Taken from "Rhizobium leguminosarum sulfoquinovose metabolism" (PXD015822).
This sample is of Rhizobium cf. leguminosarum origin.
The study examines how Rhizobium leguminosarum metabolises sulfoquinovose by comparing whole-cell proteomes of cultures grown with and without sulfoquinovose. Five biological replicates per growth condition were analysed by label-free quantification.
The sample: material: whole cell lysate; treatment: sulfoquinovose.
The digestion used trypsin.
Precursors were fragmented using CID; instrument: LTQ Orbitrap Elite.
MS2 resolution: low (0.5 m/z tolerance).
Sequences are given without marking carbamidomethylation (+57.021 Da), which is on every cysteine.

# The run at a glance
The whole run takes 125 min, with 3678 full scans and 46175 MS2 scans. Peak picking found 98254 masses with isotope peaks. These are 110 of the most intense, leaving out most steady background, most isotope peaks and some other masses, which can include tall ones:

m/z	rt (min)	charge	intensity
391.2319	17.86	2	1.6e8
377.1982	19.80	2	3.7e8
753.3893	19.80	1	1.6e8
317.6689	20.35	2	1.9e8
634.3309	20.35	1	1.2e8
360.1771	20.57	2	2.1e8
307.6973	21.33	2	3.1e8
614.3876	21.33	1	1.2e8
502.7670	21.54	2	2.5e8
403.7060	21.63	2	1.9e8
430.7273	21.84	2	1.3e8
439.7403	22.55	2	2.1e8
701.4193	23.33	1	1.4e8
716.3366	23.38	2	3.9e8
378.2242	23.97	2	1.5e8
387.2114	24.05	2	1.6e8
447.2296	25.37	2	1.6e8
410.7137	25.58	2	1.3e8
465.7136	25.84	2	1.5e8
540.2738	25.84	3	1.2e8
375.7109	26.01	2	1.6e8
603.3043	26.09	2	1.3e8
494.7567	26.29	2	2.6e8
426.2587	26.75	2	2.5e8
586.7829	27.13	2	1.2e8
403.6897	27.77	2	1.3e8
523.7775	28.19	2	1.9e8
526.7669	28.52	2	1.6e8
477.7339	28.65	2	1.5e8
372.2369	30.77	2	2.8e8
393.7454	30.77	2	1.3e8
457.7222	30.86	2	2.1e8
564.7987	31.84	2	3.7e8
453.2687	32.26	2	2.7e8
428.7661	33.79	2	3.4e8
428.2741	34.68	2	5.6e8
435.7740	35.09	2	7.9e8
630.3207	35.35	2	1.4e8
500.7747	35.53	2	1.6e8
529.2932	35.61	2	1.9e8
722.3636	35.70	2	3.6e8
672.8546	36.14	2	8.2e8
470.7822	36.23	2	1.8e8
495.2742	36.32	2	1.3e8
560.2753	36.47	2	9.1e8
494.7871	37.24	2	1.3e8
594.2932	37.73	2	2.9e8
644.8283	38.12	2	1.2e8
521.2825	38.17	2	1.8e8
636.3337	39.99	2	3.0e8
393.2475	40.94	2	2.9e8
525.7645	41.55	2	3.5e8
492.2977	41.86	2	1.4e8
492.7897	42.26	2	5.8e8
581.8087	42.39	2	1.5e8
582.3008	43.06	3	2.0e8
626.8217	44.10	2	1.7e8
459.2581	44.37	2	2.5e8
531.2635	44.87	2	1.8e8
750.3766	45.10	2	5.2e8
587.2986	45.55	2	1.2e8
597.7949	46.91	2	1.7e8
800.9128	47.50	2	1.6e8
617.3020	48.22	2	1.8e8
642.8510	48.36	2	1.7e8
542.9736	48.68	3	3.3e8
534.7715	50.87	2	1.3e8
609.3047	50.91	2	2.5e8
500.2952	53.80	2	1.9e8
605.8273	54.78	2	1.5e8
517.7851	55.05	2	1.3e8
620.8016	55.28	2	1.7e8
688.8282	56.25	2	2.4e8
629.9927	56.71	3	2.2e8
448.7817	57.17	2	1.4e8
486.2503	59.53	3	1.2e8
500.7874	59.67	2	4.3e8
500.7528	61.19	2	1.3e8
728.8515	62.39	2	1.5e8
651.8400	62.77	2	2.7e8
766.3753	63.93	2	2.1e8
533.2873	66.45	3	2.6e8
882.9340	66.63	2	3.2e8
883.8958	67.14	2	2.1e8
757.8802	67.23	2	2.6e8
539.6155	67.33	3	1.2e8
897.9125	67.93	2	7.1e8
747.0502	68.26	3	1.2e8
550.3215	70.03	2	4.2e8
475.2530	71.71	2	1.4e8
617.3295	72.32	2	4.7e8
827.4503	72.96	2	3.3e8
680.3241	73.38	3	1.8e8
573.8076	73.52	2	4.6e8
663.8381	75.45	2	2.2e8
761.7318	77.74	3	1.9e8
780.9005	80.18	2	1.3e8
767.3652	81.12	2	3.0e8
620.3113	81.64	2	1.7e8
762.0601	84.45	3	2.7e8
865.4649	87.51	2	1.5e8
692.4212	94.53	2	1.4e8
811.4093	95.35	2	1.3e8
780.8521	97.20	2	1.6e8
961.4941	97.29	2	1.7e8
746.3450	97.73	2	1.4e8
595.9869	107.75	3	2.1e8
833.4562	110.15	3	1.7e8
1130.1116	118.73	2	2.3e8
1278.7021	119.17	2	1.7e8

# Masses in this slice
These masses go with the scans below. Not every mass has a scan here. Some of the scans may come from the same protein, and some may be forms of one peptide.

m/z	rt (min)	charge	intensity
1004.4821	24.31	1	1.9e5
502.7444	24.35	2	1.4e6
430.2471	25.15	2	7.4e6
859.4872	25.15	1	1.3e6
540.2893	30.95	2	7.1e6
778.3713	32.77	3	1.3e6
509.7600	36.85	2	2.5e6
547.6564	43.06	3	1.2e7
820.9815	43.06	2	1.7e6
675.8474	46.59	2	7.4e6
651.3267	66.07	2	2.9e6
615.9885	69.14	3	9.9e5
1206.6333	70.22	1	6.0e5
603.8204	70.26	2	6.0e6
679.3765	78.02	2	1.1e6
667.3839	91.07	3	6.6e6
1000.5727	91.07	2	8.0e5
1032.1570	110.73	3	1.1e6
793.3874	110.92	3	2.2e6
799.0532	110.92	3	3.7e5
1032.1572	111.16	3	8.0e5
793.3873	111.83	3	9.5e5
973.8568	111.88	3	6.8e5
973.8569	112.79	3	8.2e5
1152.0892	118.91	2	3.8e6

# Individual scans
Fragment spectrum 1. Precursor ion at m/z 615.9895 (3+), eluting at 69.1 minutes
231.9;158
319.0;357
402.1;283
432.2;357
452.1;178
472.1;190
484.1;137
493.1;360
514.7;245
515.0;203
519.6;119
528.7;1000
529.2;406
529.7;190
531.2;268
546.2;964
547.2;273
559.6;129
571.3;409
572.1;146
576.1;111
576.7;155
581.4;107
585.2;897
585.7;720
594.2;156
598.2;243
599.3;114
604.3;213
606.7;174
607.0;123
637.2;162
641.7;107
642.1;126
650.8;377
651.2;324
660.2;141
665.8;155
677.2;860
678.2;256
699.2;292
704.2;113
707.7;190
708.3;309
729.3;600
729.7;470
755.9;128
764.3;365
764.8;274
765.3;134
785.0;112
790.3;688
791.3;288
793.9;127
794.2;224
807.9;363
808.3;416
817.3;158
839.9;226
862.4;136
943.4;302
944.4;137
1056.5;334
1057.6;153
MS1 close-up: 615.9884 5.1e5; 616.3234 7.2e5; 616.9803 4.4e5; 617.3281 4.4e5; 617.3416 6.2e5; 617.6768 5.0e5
What each peak is:
231.9 y2+ +GR
319.0 y3+ +S
432.2 y4+ +L
546.2 y5+ +N
677.2 y6+ +M
790.3 y7+ +L
452.1 y8++ +I
839.9 y15++
943.4 b9+
472.1 b9++
1056.5 b10+ +I
528.7 b10++
585.2 b11++ +L
650.8 b12++ +M
708.3 b13++ +N
764.3 b14++ +L
808.3 b15++ +S
660.2 y6-NH3+
519.6 b10-H2O++
641.7 b12-H2O++
547.2 y5+ M+1
678.2 y6+ M+1
791.3 y7+ M+1
944.4 b9+ M+1
1057.6 b10+ M+1
Suggested sequence: APTMGKDEIILMNLSGR
Certainty: 0.99

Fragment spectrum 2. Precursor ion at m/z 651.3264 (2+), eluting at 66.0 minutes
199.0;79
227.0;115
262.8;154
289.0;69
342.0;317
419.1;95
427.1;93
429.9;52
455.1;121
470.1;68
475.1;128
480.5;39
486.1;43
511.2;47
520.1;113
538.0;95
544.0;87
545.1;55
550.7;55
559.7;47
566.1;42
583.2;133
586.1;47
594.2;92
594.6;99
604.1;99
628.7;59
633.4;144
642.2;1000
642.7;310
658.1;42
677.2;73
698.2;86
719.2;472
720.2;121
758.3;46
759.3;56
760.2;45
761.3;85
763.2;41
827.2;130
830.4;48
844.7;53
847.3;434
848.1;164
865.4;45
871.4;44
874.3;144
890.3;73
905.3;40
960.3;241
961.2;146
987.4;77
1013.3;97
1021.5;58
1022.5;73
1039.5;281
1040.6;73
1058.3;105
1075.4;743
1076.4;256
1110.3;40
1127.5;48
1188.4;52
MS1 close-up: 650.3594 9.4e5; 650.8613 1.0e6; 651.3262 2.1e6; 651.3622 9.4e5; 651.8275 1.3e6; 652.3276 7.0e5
What each peak is:
289.0 y2+ +NR
475.1 y3+ +W
604.1 y4+ +E
719.2 y5+ +D
847.3 y6+ +Q
960.3 y7+ +L
1075.4 y8+ +D
538.0 y8++
1188.4 y9+ +L
594.6 y9++
227.0 b2+ +IL
342.0 b3+ +D
455.1 b4+ +L
583.2 b5+ +Q
698.2 b6+ +D
827.2 b7+ +E
1013.3 b8+ +W
1127.5 b9+ +N
586.1 y4-H2O+
1058.3 y8-NH3+
566.1 b5-NH3+
1110.3 b9-NH3+
199.0 a2+
427.1 a4+
642.2 precursor-H2O++
720.2 y5+ M+1
848.1 y6+ M+1
961.2 y7+ M+1
1076.4 y8+ M+1
Suggested sequence: ILDLQDEWNR
Certainty: 0.99

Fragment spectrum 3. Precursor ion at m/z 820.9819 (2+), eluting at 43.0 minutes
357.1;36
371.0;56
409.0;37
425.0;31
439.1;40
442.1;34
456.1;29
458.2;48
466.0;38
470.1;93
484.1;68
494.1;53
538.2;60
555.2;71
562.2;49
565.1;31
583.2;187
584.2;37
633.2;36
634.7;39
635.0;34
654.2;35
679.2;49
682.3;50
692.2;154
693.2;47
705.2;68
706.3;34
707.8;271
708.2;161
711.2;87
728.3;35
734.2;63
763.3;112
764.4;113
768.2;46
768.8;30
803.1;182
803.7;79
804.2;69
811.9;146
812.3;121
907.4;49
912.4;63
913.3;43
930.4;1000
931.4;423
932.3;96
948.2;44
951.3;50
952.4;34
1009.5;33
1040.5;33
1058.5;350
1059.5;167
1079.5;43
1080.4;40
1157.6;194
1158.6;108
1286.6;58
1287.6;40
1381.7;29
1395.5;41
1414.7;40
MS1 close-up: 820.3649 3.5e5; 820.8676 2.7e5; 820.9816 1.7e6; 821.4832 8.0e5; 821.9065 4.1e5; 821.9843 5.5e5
What each peak is:
562.2 y6+
633.2 y7+ +A
734.2 y8+ +T
930.4 y10+ +PV
1058.5 y11+ +K
1157.6 y12+ +V
1286.6 y13+ +E
679.2 y14++ +A
1414.7 y15+ +G
707.8 y15++
764.4 y16++ +L
484.1 b5+
583.2 b6+ +V
711.2 b7+ +K
907.4 b9+ +PV
1079.5 b11+ +TA
1381.7 b15+
912.4 y10-H2O+
1040.5 y11-H2O+
456.1 a5+
555.2 a6+
811.9 precursor-H2O++
584.2 b6+ M+1
931.4 y10+ M+1
1059.5 y11+ M+1
1158.6 y12+ M+1
1287.6 y13+ M+1
Suggested sequence: LLGAEVKPVTAGSGTLK
Certainty: 0.99

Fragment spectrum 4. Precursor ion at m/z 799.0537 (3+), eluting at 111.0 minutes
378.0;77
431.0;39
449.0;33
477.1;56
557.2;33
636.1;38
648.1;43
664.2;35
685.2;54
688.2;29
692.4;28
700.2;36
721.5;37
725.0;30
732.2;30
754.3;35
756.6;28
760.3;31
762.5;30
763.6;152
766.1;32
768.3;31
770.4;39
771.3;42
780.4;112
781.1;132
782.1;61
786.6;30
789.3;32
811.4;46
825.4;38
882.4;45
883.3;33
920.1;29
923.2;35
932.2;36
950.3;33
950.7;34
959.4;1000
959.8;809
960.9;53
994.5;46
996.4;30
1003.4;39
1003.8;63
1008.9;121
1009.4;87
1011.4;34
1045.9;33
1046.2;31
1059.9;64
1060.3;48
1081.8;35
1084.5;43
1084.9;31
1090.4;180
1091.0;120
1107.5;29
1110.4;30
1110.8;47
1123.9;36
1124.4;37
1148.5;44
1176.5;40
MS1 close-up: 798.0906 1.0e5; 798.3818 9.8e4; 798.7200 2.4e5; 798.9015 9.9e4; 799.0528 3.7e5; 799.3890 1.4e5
What each peak is:
664.2 y5+
811.4 y6+ +F
882.4 y7+ +A
1011.4 y8+ +E
1124.4 y9+ +L
959.4 y16++
1008.9 y17++ +V
1090.4 y18++ +Y
378.0 b3+ +VDY
477.1 b4+ +V
Suggested sequence: VDYVPIMDHEALEAFQM(ox)LTR as its M+1 isotope
Certainty: 0.99

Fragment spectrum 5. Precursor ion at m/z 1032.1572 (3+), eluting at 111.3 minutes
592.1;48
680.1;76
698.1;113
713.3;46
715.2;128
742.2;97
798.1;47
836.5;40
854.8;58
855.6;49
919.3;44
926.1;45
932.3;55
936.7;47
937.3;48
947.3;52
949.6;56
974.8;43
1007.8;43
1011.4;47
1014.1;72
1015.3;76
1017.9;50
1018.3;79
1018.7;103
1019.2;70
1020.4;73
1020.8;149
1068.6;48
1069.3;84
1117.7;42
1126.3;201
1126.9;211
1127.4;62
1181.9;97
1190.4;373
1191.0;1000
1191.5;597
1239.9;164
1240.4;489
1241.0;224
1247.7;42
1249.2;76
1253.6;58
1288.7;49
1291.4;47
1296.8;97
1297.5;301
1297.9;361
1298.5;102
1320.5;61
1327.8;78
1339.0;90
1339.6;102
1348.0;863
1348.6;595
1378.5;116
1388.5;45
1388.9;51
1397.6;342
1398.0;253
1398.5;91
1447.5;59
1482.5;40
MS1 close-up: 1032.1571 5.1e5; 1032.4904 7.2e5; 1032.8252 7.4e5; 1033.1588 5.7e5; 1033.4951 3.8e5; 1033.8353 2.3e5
What each peak is:
1253.6 y11+
713.3 y13++ +TA
742.2 y14++ +G
936.7 y17++ +YLI
1018.3 y18++ +Y
1068.6 y19++ +T
1126.3 y20++ +D
1191.0 y21++ +E
1240.4 y22++ +V
1297.5 y23++ +N
1348.0 y24++ +T
1397.6 y25++ +V
715.2 b6+
1011.4 y8-NH3+
Suggested sequence: DWVTNVEDTYYLIGTAAGPHPYPEMVR
Certainty: 0.99

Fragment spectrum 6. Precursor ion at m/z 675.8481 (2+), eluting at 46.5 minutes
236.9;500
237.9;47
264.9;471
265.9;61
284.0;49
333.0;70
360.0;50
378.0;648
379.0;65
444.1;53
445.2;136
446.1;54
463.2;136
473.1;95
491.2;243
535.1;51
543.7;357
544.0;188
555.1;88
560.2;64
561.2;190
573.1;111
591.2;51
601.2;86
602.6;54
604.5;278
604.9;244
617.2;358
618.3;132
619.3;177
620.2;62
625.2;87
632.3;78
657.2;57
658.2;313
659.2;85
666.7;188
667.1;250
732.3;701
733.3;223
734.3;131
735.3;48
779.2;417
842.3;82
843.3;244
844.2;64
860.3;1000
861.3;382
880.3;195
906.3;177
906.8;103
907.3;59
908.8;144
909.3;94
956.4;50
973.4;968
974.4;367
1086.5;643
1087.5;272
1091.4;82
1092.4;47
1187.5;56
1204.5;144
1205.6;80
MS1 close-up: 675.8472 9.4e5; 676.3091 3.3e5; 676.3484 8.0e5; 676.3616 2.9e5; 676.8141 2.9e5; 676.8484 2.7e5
What each peak is:
445.2 y4+
560.2 y5+ +D
617.2 y6+ +G
732.3 y7+ +D
860.3 y8+ +Q
973.4 y9+ +L
1086.5 y10+ +L
543.7 y10++
625.2 y11++ +Y
264.9 b2+ +TY
378.0 b3+ +L
491.2 b4+ +L
619.3 b5+ +Q
906.3 b8+ +DGD
1091.4 b10+ +GQ
1204.5 b11+ +I
842.3 y8-H2O+
843.3 y8-NH3+
956.4 y9-NH3+
360.0 b3-H2O+
473.1 b4-H2O+
601.2 b5-H2O+
1187.5 b11-NH3+
236.9 a2+
463.2 a4+
591.2 a5+
666.7 precursor-H2O++
379.0 b3+ M+1
446.1 y4+ M+1
618.3 y6+ M+1
620.2 b5+ M+1
733.3 y7+ M+1
844.2 y8-NH3+ M+1
861.3 y8+ M+1
974.4 y9+ M+1
1087.5 y10+ M+1
1092.4 b10+ M+1
1205.6 b11+ M+1
Suggested sequence: TYLLQDGDGQIK
Certainty: 0.99

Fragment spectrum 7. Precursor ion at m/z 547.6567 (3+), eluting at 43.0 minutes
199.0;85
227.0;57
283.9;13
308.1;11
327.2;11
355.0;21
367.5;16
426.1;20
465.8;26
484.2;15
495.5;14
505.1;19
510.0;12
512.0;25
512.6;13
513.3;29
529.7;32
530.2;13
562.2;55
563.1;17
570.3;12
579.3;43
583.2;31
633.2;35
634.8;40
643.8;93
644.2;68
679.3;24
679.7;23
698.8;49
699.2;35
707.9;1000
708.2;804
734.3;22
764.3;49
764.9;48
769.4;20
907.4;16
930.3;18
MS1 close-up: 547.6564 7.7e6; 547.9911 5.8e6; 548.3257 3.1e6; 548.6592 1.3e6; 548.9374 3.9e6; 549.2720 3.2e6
Same neutral mass as scan 3, in a different charge state and at about the same time. The peaks in common include that scan's b5+, b6+, y6+, y7+, y8+, y14++, y15++ and y16++.
What each peak is:
562.2 y6+
633.2 y7+ +A
734.3 y8+ +T
465.8 y10++ +PV
529.7 y11++ +K
579.3 y12++ +V
643.8 y13++ +E
679.3 y14++ +A
707.9 y15++ +G
764.3 y16++ +L
227.0 b2+ +LL
355.0 b4+ +GA
484.2 b5+ +E
583.2 b6+ +V
634.8 y13-H2O++
698.8 y15-H2O++
199.0 a2+
563.1 y6+ M+1
Suggested sequence: LLGAEVKPVTAGSGTLK
Certainty: 0.99

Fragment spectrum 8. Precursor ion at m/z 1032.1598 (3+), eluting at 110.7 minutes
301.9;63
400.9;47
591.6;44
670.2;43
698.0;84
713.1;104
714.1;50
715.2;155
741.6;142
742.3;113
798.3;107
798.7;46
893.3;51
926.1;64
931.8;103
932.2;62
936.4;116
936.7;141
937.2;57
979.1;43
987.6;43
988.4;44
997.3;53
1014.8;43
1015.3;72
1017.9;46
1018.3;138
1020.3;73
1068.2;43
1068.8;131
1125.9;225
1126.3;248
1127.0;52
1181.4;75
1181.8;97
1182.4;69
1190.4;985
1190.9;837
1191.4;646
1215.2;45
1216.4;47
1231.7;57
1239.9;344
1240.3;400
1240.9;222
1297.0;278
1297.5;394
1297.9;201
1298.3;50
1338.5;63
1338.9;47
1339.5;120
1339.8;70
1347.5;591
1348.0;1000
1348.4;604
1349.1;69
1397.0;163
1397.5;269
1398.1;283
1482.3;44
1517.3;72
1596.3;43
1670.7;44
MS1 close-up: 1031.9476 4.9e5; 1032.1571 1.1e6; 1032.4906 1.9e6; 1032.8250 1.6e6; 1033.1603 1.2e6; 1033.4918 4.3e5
Same precursor as scan 5. Shared peaks include that scan's y17++, y18++, y19++, y20++, y22++, y23++, y24++ and y25++.
What each peak is:
742.3 y14++
798.7 y15++ +I
936.7 y17++ +YL
1018.3 y18++ +Y
1068.8 y19++ +T
1126.3 y20++ +D
1190.4 y21++ +E
1240.3 y22++ +V
1297.5 y23++ +N
1348.0 y24++ +T
1397.5 y25++ +V
931.8 y25+++
715.2 b6+
1181.8 y21-H2O++
713.1 y19+++ or y13++
Suggested sequence: DWVTNVEDTYYLIGTAAGPHPYPEMVR
Certainty: 0.99

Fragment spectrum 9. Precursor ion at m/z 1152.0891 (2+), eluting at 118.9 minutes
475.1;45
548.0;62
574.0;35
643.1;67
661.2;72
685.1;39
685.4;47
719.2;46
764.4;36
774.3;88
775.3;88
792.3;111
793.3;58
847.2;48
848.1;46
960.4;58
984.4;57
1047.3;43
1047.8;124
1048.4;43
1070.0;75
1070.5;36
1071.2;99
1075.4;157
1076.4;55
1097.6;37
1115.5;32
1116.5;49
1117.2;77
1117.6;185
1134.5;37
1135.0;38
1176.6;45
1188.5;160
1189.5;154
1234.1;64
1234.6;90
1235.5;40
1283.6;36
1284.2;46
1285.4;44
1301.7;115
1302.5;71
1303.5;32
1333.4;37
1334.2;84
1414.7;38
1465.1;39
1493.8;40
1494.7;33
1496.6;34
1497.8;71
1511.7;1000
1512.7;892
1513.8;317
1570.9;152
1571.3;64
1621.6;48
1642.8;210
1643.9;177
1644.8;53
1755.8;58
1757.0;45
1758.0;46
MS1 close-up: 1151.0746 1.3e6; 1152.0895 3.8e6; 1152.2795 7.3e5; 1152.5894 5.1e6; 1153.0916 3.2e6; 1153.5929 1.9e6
Compared with scan 2, this peptide measures about 1001.53 Da heavier. Shared peaks include that scan's y3+, y5+, y6+, y7+, y8+ and y9+.
What each peak is:
475.1 y3+ +WNR
719.2 y5+ +DE
847.2 y6+ +Q
960.4 y7+ +L
1075.4 y8+ +D
1188.5 y9+ +L
1301.7 y10+ +I
1414.7 y11+ +L
1511.7 y12+ +P
1642.8 y13+ +M
1755.8 y14+ +L
661.2 b6+
792.3 b7+ +M
1115.5 b10+ +PLI
1283.6 y10-H2O+
1493.8 y12-H2O+
774.3 b7-H2O+
984.4 b9-H2O+
1097.6 b10-H2O+
764.4 a7+
793.3 b7+ M+1
1076.4 y8+ M+1
1512.7 y12+ M+1
1643.9 y13+ M+1
1757.0 y14+ M+1
Suggested sequence: FVAETLMPLILDLQDEWNR
Certainty: 0.99

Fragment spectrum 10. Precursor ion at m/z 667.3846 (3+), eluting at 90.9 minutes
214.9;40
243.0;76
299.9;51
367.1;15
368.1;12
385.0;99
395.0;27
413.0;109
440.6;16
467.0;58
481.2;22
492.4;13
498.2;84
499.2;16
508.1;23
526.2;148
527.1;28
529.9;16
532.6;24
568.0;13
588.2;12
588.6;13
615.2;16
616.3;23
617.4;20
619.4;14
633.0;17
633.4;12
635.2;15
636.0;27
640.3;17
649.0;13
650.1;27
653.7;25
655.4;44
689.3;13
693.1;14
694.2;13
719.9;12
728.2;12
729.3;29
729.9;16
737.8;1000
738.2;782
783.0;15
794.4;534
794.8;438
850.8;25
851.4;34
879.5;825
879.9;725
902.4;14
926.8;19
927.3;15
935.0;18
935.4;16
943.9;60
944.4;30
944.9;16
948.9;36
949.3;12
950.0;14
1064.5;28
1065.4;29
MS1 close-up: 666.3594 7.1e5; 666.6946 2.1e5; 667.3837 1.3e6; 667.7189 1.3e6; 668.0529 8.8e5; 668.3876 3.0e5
What each peak is:
1064.5 y10+
532.6 y10++
653.7 y12++ +LE
737.8 y14++ +PA
794.4 y15++ +I
851.4 y16++ +I
879.5 y17++ +G
943.9 y18++ +E
243.0 b2+ +LE
299.9 b3+ +G
413.0 b4+ +I
526.2 b5+ +I
395.0 b4-H2O+
385.0 a4+
498.2 a5+
527.1 b5+ M+1
Suggested sequence: LEGIIPALEPSHAIAEVIK
Certainty: 0.99

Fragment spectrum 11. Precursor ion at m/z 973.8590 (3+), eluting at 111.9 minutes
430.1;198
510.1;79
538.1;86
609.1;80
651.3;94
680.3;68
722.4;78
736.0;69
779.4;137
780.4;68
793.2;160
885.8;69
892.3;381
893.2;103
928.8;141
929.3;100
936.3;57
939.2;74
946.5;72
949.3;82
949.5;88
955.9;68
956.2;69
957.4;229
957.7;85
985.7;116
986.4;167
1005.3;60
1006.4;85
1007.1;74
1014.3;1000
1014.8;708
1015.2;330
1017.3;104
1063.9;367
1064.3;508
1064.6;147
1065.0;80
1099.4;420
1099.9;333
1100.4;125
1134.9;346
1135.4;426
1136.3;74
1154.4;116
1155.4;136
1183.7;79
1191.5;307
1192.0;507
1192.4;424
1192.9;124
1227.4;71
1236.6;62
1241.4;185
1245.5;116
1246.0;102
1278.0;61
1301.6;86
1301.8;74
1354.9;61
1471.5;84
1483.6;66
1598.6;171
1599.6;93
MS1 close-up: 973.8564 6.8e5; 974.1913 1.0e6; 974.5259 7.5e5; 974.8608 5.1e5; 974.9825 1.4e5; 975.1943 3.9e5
What each peak is:
430.1 y4+
1017.3 y9+
1154.4 y10+ +H
1301.6 y11+ +F
1471.5 y13+ +GI
885.8 y16++ +NAI
928.8 y17++ +S
957.4 y18++ +G
986.4 y19++ +G
1014.3 y20++ +G
1064.3 y21++ +V
1099.4 y22++ +A
1135.4 y23++ +A
1192.0 y24++ +I
1241.4 y25++ +V
1354.9 y27++ +DL
936.3 y28+++ +P
538.1 b5+
651.3 b6+ +I
722.4 b7+ +A
793.2 b8+ +A
892.3 b9+ +V
949.5 b10+ +G
1006.4 b11+ +G
1245.5 b25++
1005.3 y20-H2O++
510.1 a5+
893.2 b9+ M+1
Suggested sequence: LPDLVIAAVGGGSNAIGIFHPFLDDPSVK
Certainty: 0.99

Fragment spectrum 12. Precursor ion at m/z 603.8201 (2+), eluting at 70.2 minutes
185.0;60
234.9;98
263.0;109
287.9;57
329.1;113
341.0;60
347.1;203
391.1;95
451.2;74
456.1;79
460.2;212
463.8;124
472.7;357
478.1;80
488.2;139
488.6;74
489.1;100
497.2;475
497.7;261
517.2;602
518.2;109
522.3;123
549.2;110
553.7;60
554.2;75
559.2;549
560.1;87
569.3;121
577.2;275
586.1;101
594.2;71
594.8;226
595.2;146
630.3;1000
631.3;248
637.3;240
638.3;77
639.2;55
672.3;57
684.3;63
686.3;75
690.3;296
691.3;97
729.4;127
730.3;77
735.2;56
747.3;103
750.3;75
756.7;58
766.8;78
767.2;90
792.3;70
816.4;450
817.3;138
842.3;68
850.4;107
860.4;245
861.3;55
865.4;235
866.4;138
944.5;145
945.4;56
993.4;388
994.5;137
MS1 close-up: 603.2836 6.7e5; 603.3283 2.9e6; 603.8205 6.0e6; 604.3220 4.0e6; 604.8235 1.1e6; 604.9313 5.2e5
What each peak is:
347.1 y3+ +EAK
460.2 y4+ +I
517.2 y5+ +G
630.3 y6+ +I
729.4 y7+ +V
816.4 y8+ +S
944.5 y9+ +Q
472.7 y9++
263.0 b2+ +DF
391.1 b3+ +Q
478.1 b4+ +S
577.2 b5+ +V
690.3 b6+ +I
747.3 b7+ +G
860.4 b8+ +I
329.1 y3-H2O+
559.2 b5-H2O+
672.3 b6-H2O+
842.3 b8-H2O+
549.2 a5+
594.8 precursor-H2O++
518.2 y5+ M+1
631.3 y6+ M+1
691.3 b6+ M+1
817.3 y8+ M+1
861.3 b8+ M+1
945.4 y9+ M+1
Suggested sequence: DFQSVIGIEAK
Certainty: 0.99

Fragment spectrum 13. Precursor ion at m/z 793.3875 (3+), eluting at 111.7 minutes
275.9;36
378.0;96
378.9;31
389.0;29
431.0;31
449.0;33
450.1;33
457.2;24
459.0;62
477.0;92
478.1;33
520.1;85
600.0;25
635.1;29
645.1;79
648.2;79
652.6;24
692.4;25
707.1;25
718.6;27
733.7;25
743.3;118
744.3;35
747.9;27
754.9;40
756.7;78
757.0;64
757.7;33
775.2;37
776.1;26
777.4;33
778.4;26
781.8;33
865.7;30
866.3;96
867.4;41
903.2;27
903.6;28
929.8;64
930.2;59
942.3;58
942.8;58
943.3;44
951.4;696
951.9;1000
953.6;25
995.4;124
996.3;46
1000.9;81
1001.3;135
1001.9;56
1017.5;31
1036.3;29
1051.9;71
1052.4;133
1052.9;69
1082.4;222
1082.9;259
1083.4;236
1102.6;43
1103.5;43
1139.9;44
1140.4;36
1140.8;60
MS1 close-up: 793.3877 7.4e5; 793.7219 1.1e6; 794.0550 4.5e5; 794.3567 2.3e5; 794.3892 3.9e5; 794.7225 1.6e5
What each peak is:
389.0 y3+ +LTR
520.1 y4+ +M
648.2 y5+ +Q
866.3 y7+ +AF
951.9 y16++
1001.3 y17++ +V
1082.9 y18++ +Y
1139.9 y19++ +D
378.0 b3+ +VDY
477.0 b4+ +V
756.7 b13++
865.7 b15++ +AF
929.8 b16++ +Q
1051.9 b18++ +ML
995.4 y8+ or b17++
378.9 b3+ M+1
478.1 b4+ M+1
867.4 y7+ M+1
Suggested sequence: VDYVPIMDHEALEAFQMLTR
Certainty: 0.99

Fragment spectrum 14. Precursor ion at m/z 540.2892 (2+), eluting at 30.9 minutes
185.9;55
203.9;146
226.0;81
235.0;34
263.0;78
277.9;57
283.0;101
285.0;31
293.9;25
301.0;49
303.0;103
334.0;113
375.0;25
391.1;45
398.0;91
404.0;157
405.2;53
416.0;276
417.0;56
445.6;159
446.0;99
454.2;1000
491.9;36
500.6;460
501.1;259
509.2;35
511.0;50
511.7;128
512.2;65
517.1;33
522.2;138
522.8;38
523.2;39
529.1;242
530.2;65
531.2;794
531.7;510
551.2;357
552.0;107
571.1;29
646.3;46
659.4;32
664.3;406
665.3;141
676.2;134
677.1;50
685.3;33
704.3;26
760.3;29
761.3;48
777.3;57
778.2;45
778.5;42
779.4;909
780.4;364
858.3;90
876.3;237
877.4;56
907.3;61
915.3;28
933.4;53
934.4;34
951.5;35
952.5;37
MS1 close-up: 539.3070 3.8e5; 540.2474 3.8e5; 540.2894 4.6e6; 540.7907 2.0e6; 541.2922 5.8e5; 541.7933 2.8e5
What each peak is:
203.9 y2+ +GK
303.0 y3+ +V
404.0 y4+ +T
551.2 y5+ +F
664.3 y6+ +I
779.4 y7+ +D
907.3 y8+ +K
454.2 y8++
511.7 y9++ +D
301.0 b3+ +GDK
416.0 b4+ +D
529.1 b5+ +I
676.2 b6+ +F
777.3 b7+ +T
876.3 b8+ +V
933.4 b9+ +G
285.0 y3-H2O+
646.3 y6-H2O+
761.3 y7-H2O+
283.0 b3-H2O+
398.0 b4-H2O+
511.0 b5-H2O+
858.3 b8-H2O+
915.3 b9-H2O+
501.1 a5+
531.2 precursor-H2O++
405.2 y4+ M+1
417.0 b4+ M+1
530.2 b5+ M+1
552.0 y5+ M+1
665.3 y6+ M+1
677.1 b6+ M+1
780.4 y7+ M+1
877.4 b8+ M+1
934.4 b9+ M+1
Suggested sequence: GDKDIFTVGK
Certainty: 0.99

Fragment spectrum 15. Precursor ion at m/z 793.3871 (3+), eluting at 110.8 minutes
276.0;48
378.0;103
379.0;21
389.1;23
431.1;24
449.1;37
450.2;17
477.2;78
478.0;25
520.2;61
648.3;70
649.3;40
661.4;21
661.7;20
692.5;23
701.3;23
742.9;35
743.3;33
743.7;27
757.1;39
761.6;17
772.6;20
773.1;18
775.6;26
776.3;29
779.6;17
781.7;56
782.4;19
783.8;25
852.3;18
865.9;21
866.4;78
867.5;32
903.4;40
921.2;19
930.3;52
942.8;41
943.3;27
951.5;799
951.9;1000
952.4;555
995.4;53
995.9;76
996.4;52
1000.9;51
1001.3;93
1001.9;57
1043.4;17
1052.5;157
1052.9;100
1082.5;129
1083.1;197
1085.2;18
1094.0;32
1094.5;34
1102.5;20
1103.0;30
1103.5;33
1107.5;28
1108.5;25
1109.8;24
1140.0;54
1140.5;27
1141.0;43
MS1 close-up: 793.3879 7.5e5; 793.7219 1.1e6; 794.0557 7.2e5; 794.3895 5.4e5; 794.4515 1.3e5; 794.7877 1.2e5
Same precursor as scan 13. Shared peaks include that scan's y3+, y4+, y5+, y7+, y16++, y17++, y18++ and y19++.
What each peak is:
389.1 y3+ +LTR
520.2 y4+ +M
648.3 y5+ +Q
866.4 y7+ +AF
951.9 y16++
1001.3 y17++ +V
1082.5 y18++ +Y
1140.0 y19++ +D
378.0 b3+ +VDY
477.2 b4+ +V
865.9 b15++
449.1 a4+
1052.5 b9-H2O+ or b18++
379.0 b3+ M+1
478.0 b4+ M+1
867.5 y7+ M+1
Suggested sequence: VDYVPIMDHEALEAFQMLTR
Certainty: 0.99

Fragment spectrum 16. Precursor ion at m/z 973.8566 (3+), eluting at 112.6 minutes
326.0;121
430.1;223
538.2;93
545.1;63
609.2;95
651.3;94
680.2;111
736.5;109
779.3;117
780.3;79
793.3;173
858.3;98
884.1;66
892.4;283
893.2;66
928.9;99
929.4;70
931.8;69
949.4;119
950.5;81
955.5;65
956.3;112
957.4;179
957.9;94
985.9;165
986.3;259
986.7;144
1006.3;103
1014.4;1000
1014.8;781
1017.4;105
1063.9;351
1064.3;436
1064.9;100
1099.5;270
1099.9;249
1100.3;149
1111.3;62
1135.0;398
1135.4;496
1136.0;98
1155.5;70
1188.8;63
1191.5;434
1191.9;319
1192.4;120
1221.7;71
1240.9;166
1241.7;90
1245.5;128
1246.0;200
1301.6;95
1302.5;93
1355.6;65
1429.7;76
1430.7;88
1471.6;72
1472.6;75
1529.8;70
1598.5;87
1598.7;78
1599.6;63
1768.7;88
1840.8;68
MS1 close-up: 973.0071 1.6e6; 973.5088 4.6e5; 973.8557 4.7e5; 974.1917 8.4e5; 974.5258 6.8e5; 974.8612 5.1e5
Same precursor as scan 11. Shared peaks include scan 11's y18++, y19++, y20++, y21++, y22++, y23++, y24++ and y25++.
What each peak is:
430.1 y4+
545.1 y5+ +D
1017.4 y9+
1301.6 y11+ +FH
1471.6 y13+ +GI
736.5 y13++
928.9 y17++
957.4 y18++ +G
986.3 y19++ +G
1014.4 y20++ +G
1064.3 y21++ +V
1099.5 y22++ +A
1135.4 y23++ +A
1191.5 y24++ +I
1240.9 y25++ +V
1355.6 y27++ +DL
326.0 b3+ +LPD
538.2 b5+ +LV
651.3 b6+ +I
793.3 b8+ +AA
892.4 b9+ +V
949.4 b10+ +G
1246.0 b25++
1430.7 b16-H2O+
893.2 b9+ M+1
950.5 b10+ M+1
1302.5 y11+ M+1
1472.6 y13+ M+1
Suggested sequence: LPDLVIAAVGGGSNAIGIFHPFLDDPSVK
Certainty: 0.99

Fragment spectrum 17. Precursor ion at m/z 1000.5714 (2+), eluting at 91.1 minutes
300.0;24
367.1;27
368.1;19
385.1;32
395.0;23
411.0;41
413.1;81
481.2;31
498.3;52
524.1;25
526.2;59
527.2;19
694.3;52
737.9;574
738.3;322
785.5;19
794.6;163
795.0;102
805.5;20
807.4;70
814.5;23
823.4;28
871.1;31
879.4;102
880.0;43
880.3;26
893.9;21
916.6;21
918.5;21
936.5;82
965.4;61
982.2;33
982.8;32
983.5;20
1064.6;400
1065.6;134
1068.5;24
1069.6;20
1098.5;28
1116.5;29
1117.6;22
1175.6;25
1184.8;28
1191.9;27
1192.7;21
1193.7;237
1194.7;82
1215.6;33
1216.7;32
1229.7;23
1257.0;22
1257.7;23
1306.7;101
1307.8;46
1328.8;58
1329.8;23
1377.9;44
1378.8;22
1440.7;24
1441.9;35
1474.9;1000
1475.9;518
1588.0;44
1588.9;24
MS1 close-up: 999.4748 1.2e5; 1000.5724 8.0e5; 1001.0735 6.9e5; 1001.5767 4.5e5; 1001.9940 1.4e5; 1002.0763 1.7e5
The same neutral mass as scan 10, at another charge and at about the same time. The peaks in common include scan 10's b3+, b4+, b5+, y10+, y14++, y15++ and y17++.
What each peak is:
1064.6 y10+
1193.7 y11+ +E
1306.7 y12+ +L
1377.9 y13+ +A
1474.9 y14+ +P
737.9 y14++
1588.0 y15+ +I
794.6 y15++
879.4 y17++ +GI
300.0 b3+ +LEG
413.1 b4+ +I
526.2 b5+ +I
694.3 b7+ +PA
807.4 b8+ +L
936.5 b9+ +E
1257.7 b12+ +PSH
1328.8 b13+ +A
1441.9 b14+ +I
1175.6 y11-H2O+
918.5 b9-H2O+
385.1 a4+
498.3 a5+
1229.7 a12+
527.2 b5+ M+1
1065.6 y10+ M+1
1194.7 y11+ M+1
1307.8 y12+ M+1
1329.8 b13+ M+1
1378.8 y13+ M+1
1475.9 y14+ M+1
1588.9 y15+ M+1
Suggested sequence: LEGIIPALEPSHAIAEVIK
Certainty: 0.99

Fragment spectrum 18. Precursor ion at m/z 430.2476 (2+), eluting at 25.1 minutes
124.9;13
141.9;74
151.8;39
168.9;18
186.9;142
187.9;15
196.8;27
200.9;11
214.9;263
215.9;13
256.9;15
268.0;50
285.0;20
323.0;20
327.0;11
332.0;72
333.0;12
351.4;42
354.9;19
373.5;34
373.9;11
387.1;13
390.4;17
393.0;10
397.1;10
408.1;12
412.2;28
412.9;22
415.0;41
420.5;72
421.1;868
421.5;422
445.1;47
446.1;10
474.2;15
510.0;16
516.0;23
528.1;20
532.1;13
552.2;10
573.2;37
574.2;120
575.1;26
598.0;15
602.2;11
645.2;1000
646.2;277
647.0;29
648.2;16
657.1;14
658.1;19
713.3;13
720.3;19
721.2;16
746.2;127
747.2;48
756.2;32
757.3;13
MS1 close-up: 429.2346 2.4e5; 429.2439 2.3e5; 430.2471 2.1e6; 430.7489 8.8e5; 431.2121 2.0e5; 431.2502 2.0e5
What each peak is:
332.0 y4+
445.1 y5+ +L
574.2 y6+ +E
645.2 y7+ +A
323.0 y7++
746.2 y8+ +T
373.5 y8++
214.9 b2+ +LT
415.0 b4+ +AE
528.1 b5+ +L
196.8 b2-H2O+
268.0 b3-H2O+
186.9 a2+
421.1 precursor-H2O++
446.1 y5+ M+1
575.1 y6+ M+1
646.2 y7+ M+1
747.2 y8+ M+1
Suggested sequence: LTAELGGAK
Certainty: 0.99

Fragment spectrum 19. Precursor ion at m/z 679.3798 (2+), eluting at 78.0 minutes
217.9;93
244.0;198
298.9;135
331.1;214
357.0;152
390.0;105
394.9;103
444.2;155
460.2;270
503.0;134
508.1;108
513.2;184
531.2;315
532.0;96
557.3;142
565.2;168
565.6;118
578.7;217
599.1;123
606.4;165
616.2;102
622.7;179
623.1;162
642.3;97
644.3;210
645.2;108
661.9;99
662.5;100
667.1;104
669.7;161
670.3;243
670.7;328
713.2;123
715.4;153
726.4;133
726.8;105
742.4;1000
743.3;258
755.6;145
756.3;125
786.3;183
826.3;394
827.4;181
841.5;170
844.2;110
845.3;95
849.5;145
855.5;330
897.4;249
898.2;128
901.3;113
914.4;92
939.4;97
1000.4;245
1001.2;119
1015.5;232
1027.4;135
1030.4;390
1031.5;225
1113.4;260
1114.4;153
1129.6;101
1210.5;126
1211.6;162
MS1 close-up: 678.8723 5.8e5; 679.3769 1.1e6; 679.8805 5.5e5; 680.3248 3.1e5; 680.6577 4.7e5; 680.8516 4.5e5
What each peak is:
217.9 y2+ +AK
331.1 y3+ +L
444.2 y4+ +L
557.3 y5+ +I
742.4 y7+ +GQ
855.5 y8+ +I
1015.5 y9+ +C
1129.6 y10+ +N
565.2 y10++
503.0 b4+
616.2 b5+ +I
914.4 b8+ +GQI
1027.4 b9+ +L
1211.6 b11+ +LA
599.1 b5-NH3+
897.4 b8-NH3+
670.7 precursor-H2O++
743.3 y7+ M+1
898.2 b8-NH3+ M+1
Suggested sequence: IN(deam)NCIGQILLAK
Certainty: 0.90
Lower-ranked matches: INN(deam)CIGQILLAK 0.10
Too few site-determining ions to place the modification firmly.

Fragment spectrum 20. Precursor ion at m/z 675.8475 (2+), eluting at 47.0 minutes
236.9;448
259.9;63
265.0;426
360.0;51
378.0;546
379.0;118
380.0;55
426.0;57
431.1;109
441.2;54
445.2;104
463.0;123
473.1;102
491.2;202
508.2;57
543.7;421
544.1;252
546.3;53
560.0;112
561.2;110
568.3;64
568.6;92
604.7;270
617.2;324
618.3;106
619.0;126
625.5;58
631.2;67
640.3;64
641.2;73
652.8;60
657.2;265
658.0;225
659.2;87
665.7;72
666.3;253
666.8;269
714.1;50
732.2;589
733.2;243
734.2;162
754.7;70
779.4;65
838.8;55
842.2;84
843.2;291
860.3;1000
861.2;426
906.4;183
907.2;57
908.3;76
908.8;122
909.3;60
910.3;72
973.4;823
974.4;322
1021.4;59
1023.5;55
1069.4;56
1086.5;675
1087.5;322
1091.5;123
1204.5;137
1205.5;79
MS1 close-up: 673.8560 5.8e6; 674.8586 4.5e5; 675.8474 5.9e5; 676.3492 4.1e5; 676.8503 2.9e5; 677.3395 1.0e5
Same precursor as scan 6. The peaks in common include scan 6's y4+, y5+, y6+, y7+, y8+, y9+, y10+ and y10++.
What each peak is:
259.9 y2+ +IK
445.2 y4+ +GQ
560.0 y5+ +D
617.2 y6+ +G
732.2 y7+ +D
860.3 y8+ +Q
431.1 y8++
973.4 y9+ +L
1086.5 y10+ +L
543.7 y10++
265.0 b2+ +TY
378.0 b3+ +L
491.2 b4+ +L
906.4 b8+
1091.5 b10+ +GQ
1204.5 b11+ +I
842.2 y8-H2O+
843.2 y8-NH3+
1069.4 y10-NH3+
360.0 b3-H2O+
473.1 b4-H2O+
236.9 a2+
666.8 precursor-H2O++
379.0 b3+ M+1
618.3 y6+ M+1
733.2 y7+ M+1
861.2 y8+ M+1
907.2 b8+ M+1
974.4 y9+ M+1
1087.5 y10+ M+1
1205.5 b11+ M+1
Suggested sequence: TYLLQDGDGQIK
Certainty: 0.99

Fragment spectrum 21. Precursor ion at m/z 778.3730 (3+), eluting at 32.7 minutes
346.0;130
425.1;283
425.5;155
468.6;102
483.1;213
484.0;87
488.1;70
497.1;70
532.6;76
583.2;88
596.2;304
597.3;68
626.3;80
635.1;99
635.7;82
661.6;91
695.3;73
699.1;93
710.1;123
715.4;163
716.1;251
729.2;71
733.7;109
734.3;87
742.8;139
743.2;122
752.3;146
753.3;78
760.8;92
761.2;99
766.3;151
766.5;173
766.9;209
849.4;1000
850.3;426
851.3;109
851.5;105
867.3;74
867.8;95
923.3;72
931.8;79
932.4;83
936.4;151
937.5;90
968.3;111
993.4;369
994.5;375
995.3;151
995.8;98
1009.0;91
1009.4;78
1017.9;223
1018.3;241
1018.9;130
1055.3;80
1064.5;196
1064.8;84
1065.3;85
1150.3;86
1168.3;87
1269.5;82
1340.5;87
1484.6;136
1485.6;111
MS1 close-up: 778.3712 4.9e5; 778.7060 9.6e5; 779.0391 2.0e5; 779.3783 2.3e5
What each peak is:
346.0 y3+ +GNR
483.1 y4+ +H
596.2 y5+ +L
695.3 y6+ +V
752.3 y7+ +G
849.4 y8+ +P
425.1 y8++
936.4 y9+ +S
468.6 y9++
993.4 y10+ +G
497.1 y10++
1064.5 y11+ +A
532.6 y11++
867.8 y17++
932.4 y18++ +E
1018.3 y20++ +GD
968.3 b9+
1055.3 b10+ +S
1168.3 b11+ +I
1269.5 b12+ +T
635.1 b12++
1340.5 b13+ +A
699.1 b14++ +G
1484.6 b15+ +S
742.8 b15++
994.5 b20++
488.1 y10-H2O++
1009.0 y20-H2O++
626.3 b12-H2O++
733.7 b15-H2O++
583.2 y12++ or b6-NH3+
484.0 y4+ M+1
597.3 y5+ M+1
753.3 y7+ M+1
850.3 y8+ M+1
937.5 y9+ M+1
1485.6 b15+ M+1
Suggested sequence: GLQGDEHCASITAGSPGVLHGNR
Certainty: 0.99

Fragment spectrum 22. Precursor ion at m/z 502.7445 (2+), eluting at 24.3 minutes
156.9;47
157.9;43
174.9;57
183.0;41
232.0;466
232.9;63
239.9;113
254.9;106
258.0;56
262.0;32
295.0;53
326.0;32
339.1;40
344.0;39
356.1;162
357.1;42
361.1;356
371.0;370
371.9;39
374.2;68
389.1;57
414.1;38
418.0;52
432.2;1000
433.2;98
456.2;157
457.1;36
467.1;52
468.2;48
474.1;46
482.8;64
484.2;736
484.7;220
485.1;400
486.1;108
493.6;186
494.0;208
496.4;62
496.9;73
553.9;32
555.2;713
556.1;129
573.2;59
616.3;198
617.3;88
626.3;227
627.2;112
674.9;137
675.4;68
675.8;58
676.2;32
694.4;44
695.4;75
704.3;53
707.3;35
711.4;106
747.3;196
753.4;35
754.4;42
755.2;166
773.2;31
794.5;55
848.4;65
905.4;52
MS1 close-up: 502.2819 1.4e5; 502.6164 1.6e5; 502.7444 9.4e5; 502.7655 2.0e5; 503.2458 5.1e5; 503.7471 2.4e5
What each peak is:
232.0 y2+ +GR
432.2 y4+ +AE
616.3 y6+ +LA
747.3 y7+ +M
374.2 y7++
258.0 b2+ +EQ
389.1 b3+ +M
573.2 b5+ +LA
773.2 b7+ +AE
414.1 y4-H2O+
239.9 b2-H2O+
371.0 b3-H2O+
484.2 b4-H2O+
555.2 b5-H2O+
626.3 b6-H2O+
755.2 b7-H2O+
361.1 y3+ or a3+
493.6 precursor-H2O++
371.9 b3-H2O+ M+1
433.2 y4+ M+1
617.3 y6+ M+1
Suggested sequence: EQMLAAEGR
Certainty: 0.99

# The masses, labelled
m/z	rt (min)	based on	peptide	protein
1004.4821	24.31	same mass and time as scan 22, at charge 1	EQMLAAEGR	trpB
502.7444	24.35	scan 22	EQMLAAEGR	trpB
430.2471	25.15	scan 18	LTAELGGAK	trpB
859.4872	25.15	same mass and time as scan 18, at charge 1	LTAELGGAK	trpB
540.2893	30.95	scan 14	GDKDIFTVGK	trpB
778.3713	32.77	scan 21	GLQGDEHCASITAGSPGVLHGNR	trpB
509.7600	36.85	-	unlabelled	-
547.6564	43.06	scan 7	LLGAEVKPVTAGSGTLK	trpB
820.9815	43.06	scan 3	LLGAEVKPVTAGSGTLK	trpB
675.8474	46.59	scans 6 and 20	TYLLQDGDGQIK	trpB
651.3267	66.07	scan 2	ILDLQDEWNR	trpB
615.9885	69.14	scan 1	APTMGKDEIILMNLSGR	trpB
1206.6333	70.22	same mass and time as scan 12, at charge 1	DFQSVIGIEAK	trpB
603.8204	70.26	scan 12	DFQSVIGIEAK	trpB
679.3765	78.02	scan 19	IN(deam)NCIGQILLAK (site uncertain)	trpB
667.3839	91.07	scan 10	LEGIIPALEPSHAIAEVIK	trpB
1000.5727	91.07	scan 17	LEGIIPALEPSHAIAEVIK	trpB
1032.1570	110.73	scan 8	DWVTNVEDTYYLIGTAAGPHPYPEMVR	trpB
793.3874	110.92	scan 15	VDYVPIMDHEALEAFQMLTR	trpB
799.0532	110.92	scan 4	VDYVPIMDHEALEAFQM(ox)LTR as its M+1 isotope	trpB
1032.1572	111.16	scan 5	DWVTNVEDTYYLIGTAAGPHPYPEMVR	trpB
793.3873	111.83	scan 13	VDYVPIMDHEALEAFQMLTR	trpB
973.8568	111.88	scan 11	LPDLVIAAVGGGSNAIGIFHPFLDDPSVK	trpB
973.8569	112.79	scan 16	LPDLVIAAVGGGSNAIGIFHPFLDDPSVK	trpB
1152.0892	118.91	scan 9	FVAETLMPLILDLQDEWNR	trpB

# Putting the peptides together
- Scans 1, 2, 3, 4, 5, 6, 7, 8, 9, 10, 11, 12, 13, 14, 15, 16, 17, 18, 19, 20, 21 and 22: 15 peptides of Tryptophan synthase beta chain (trpB, A0A7Y2R1M8, Rhizobium laguerreae). These scans cover residues 27-45, 76-84, 100-111, 163-179, 188-263, 273-307, 334-372 and 374-400 of its 406 residues.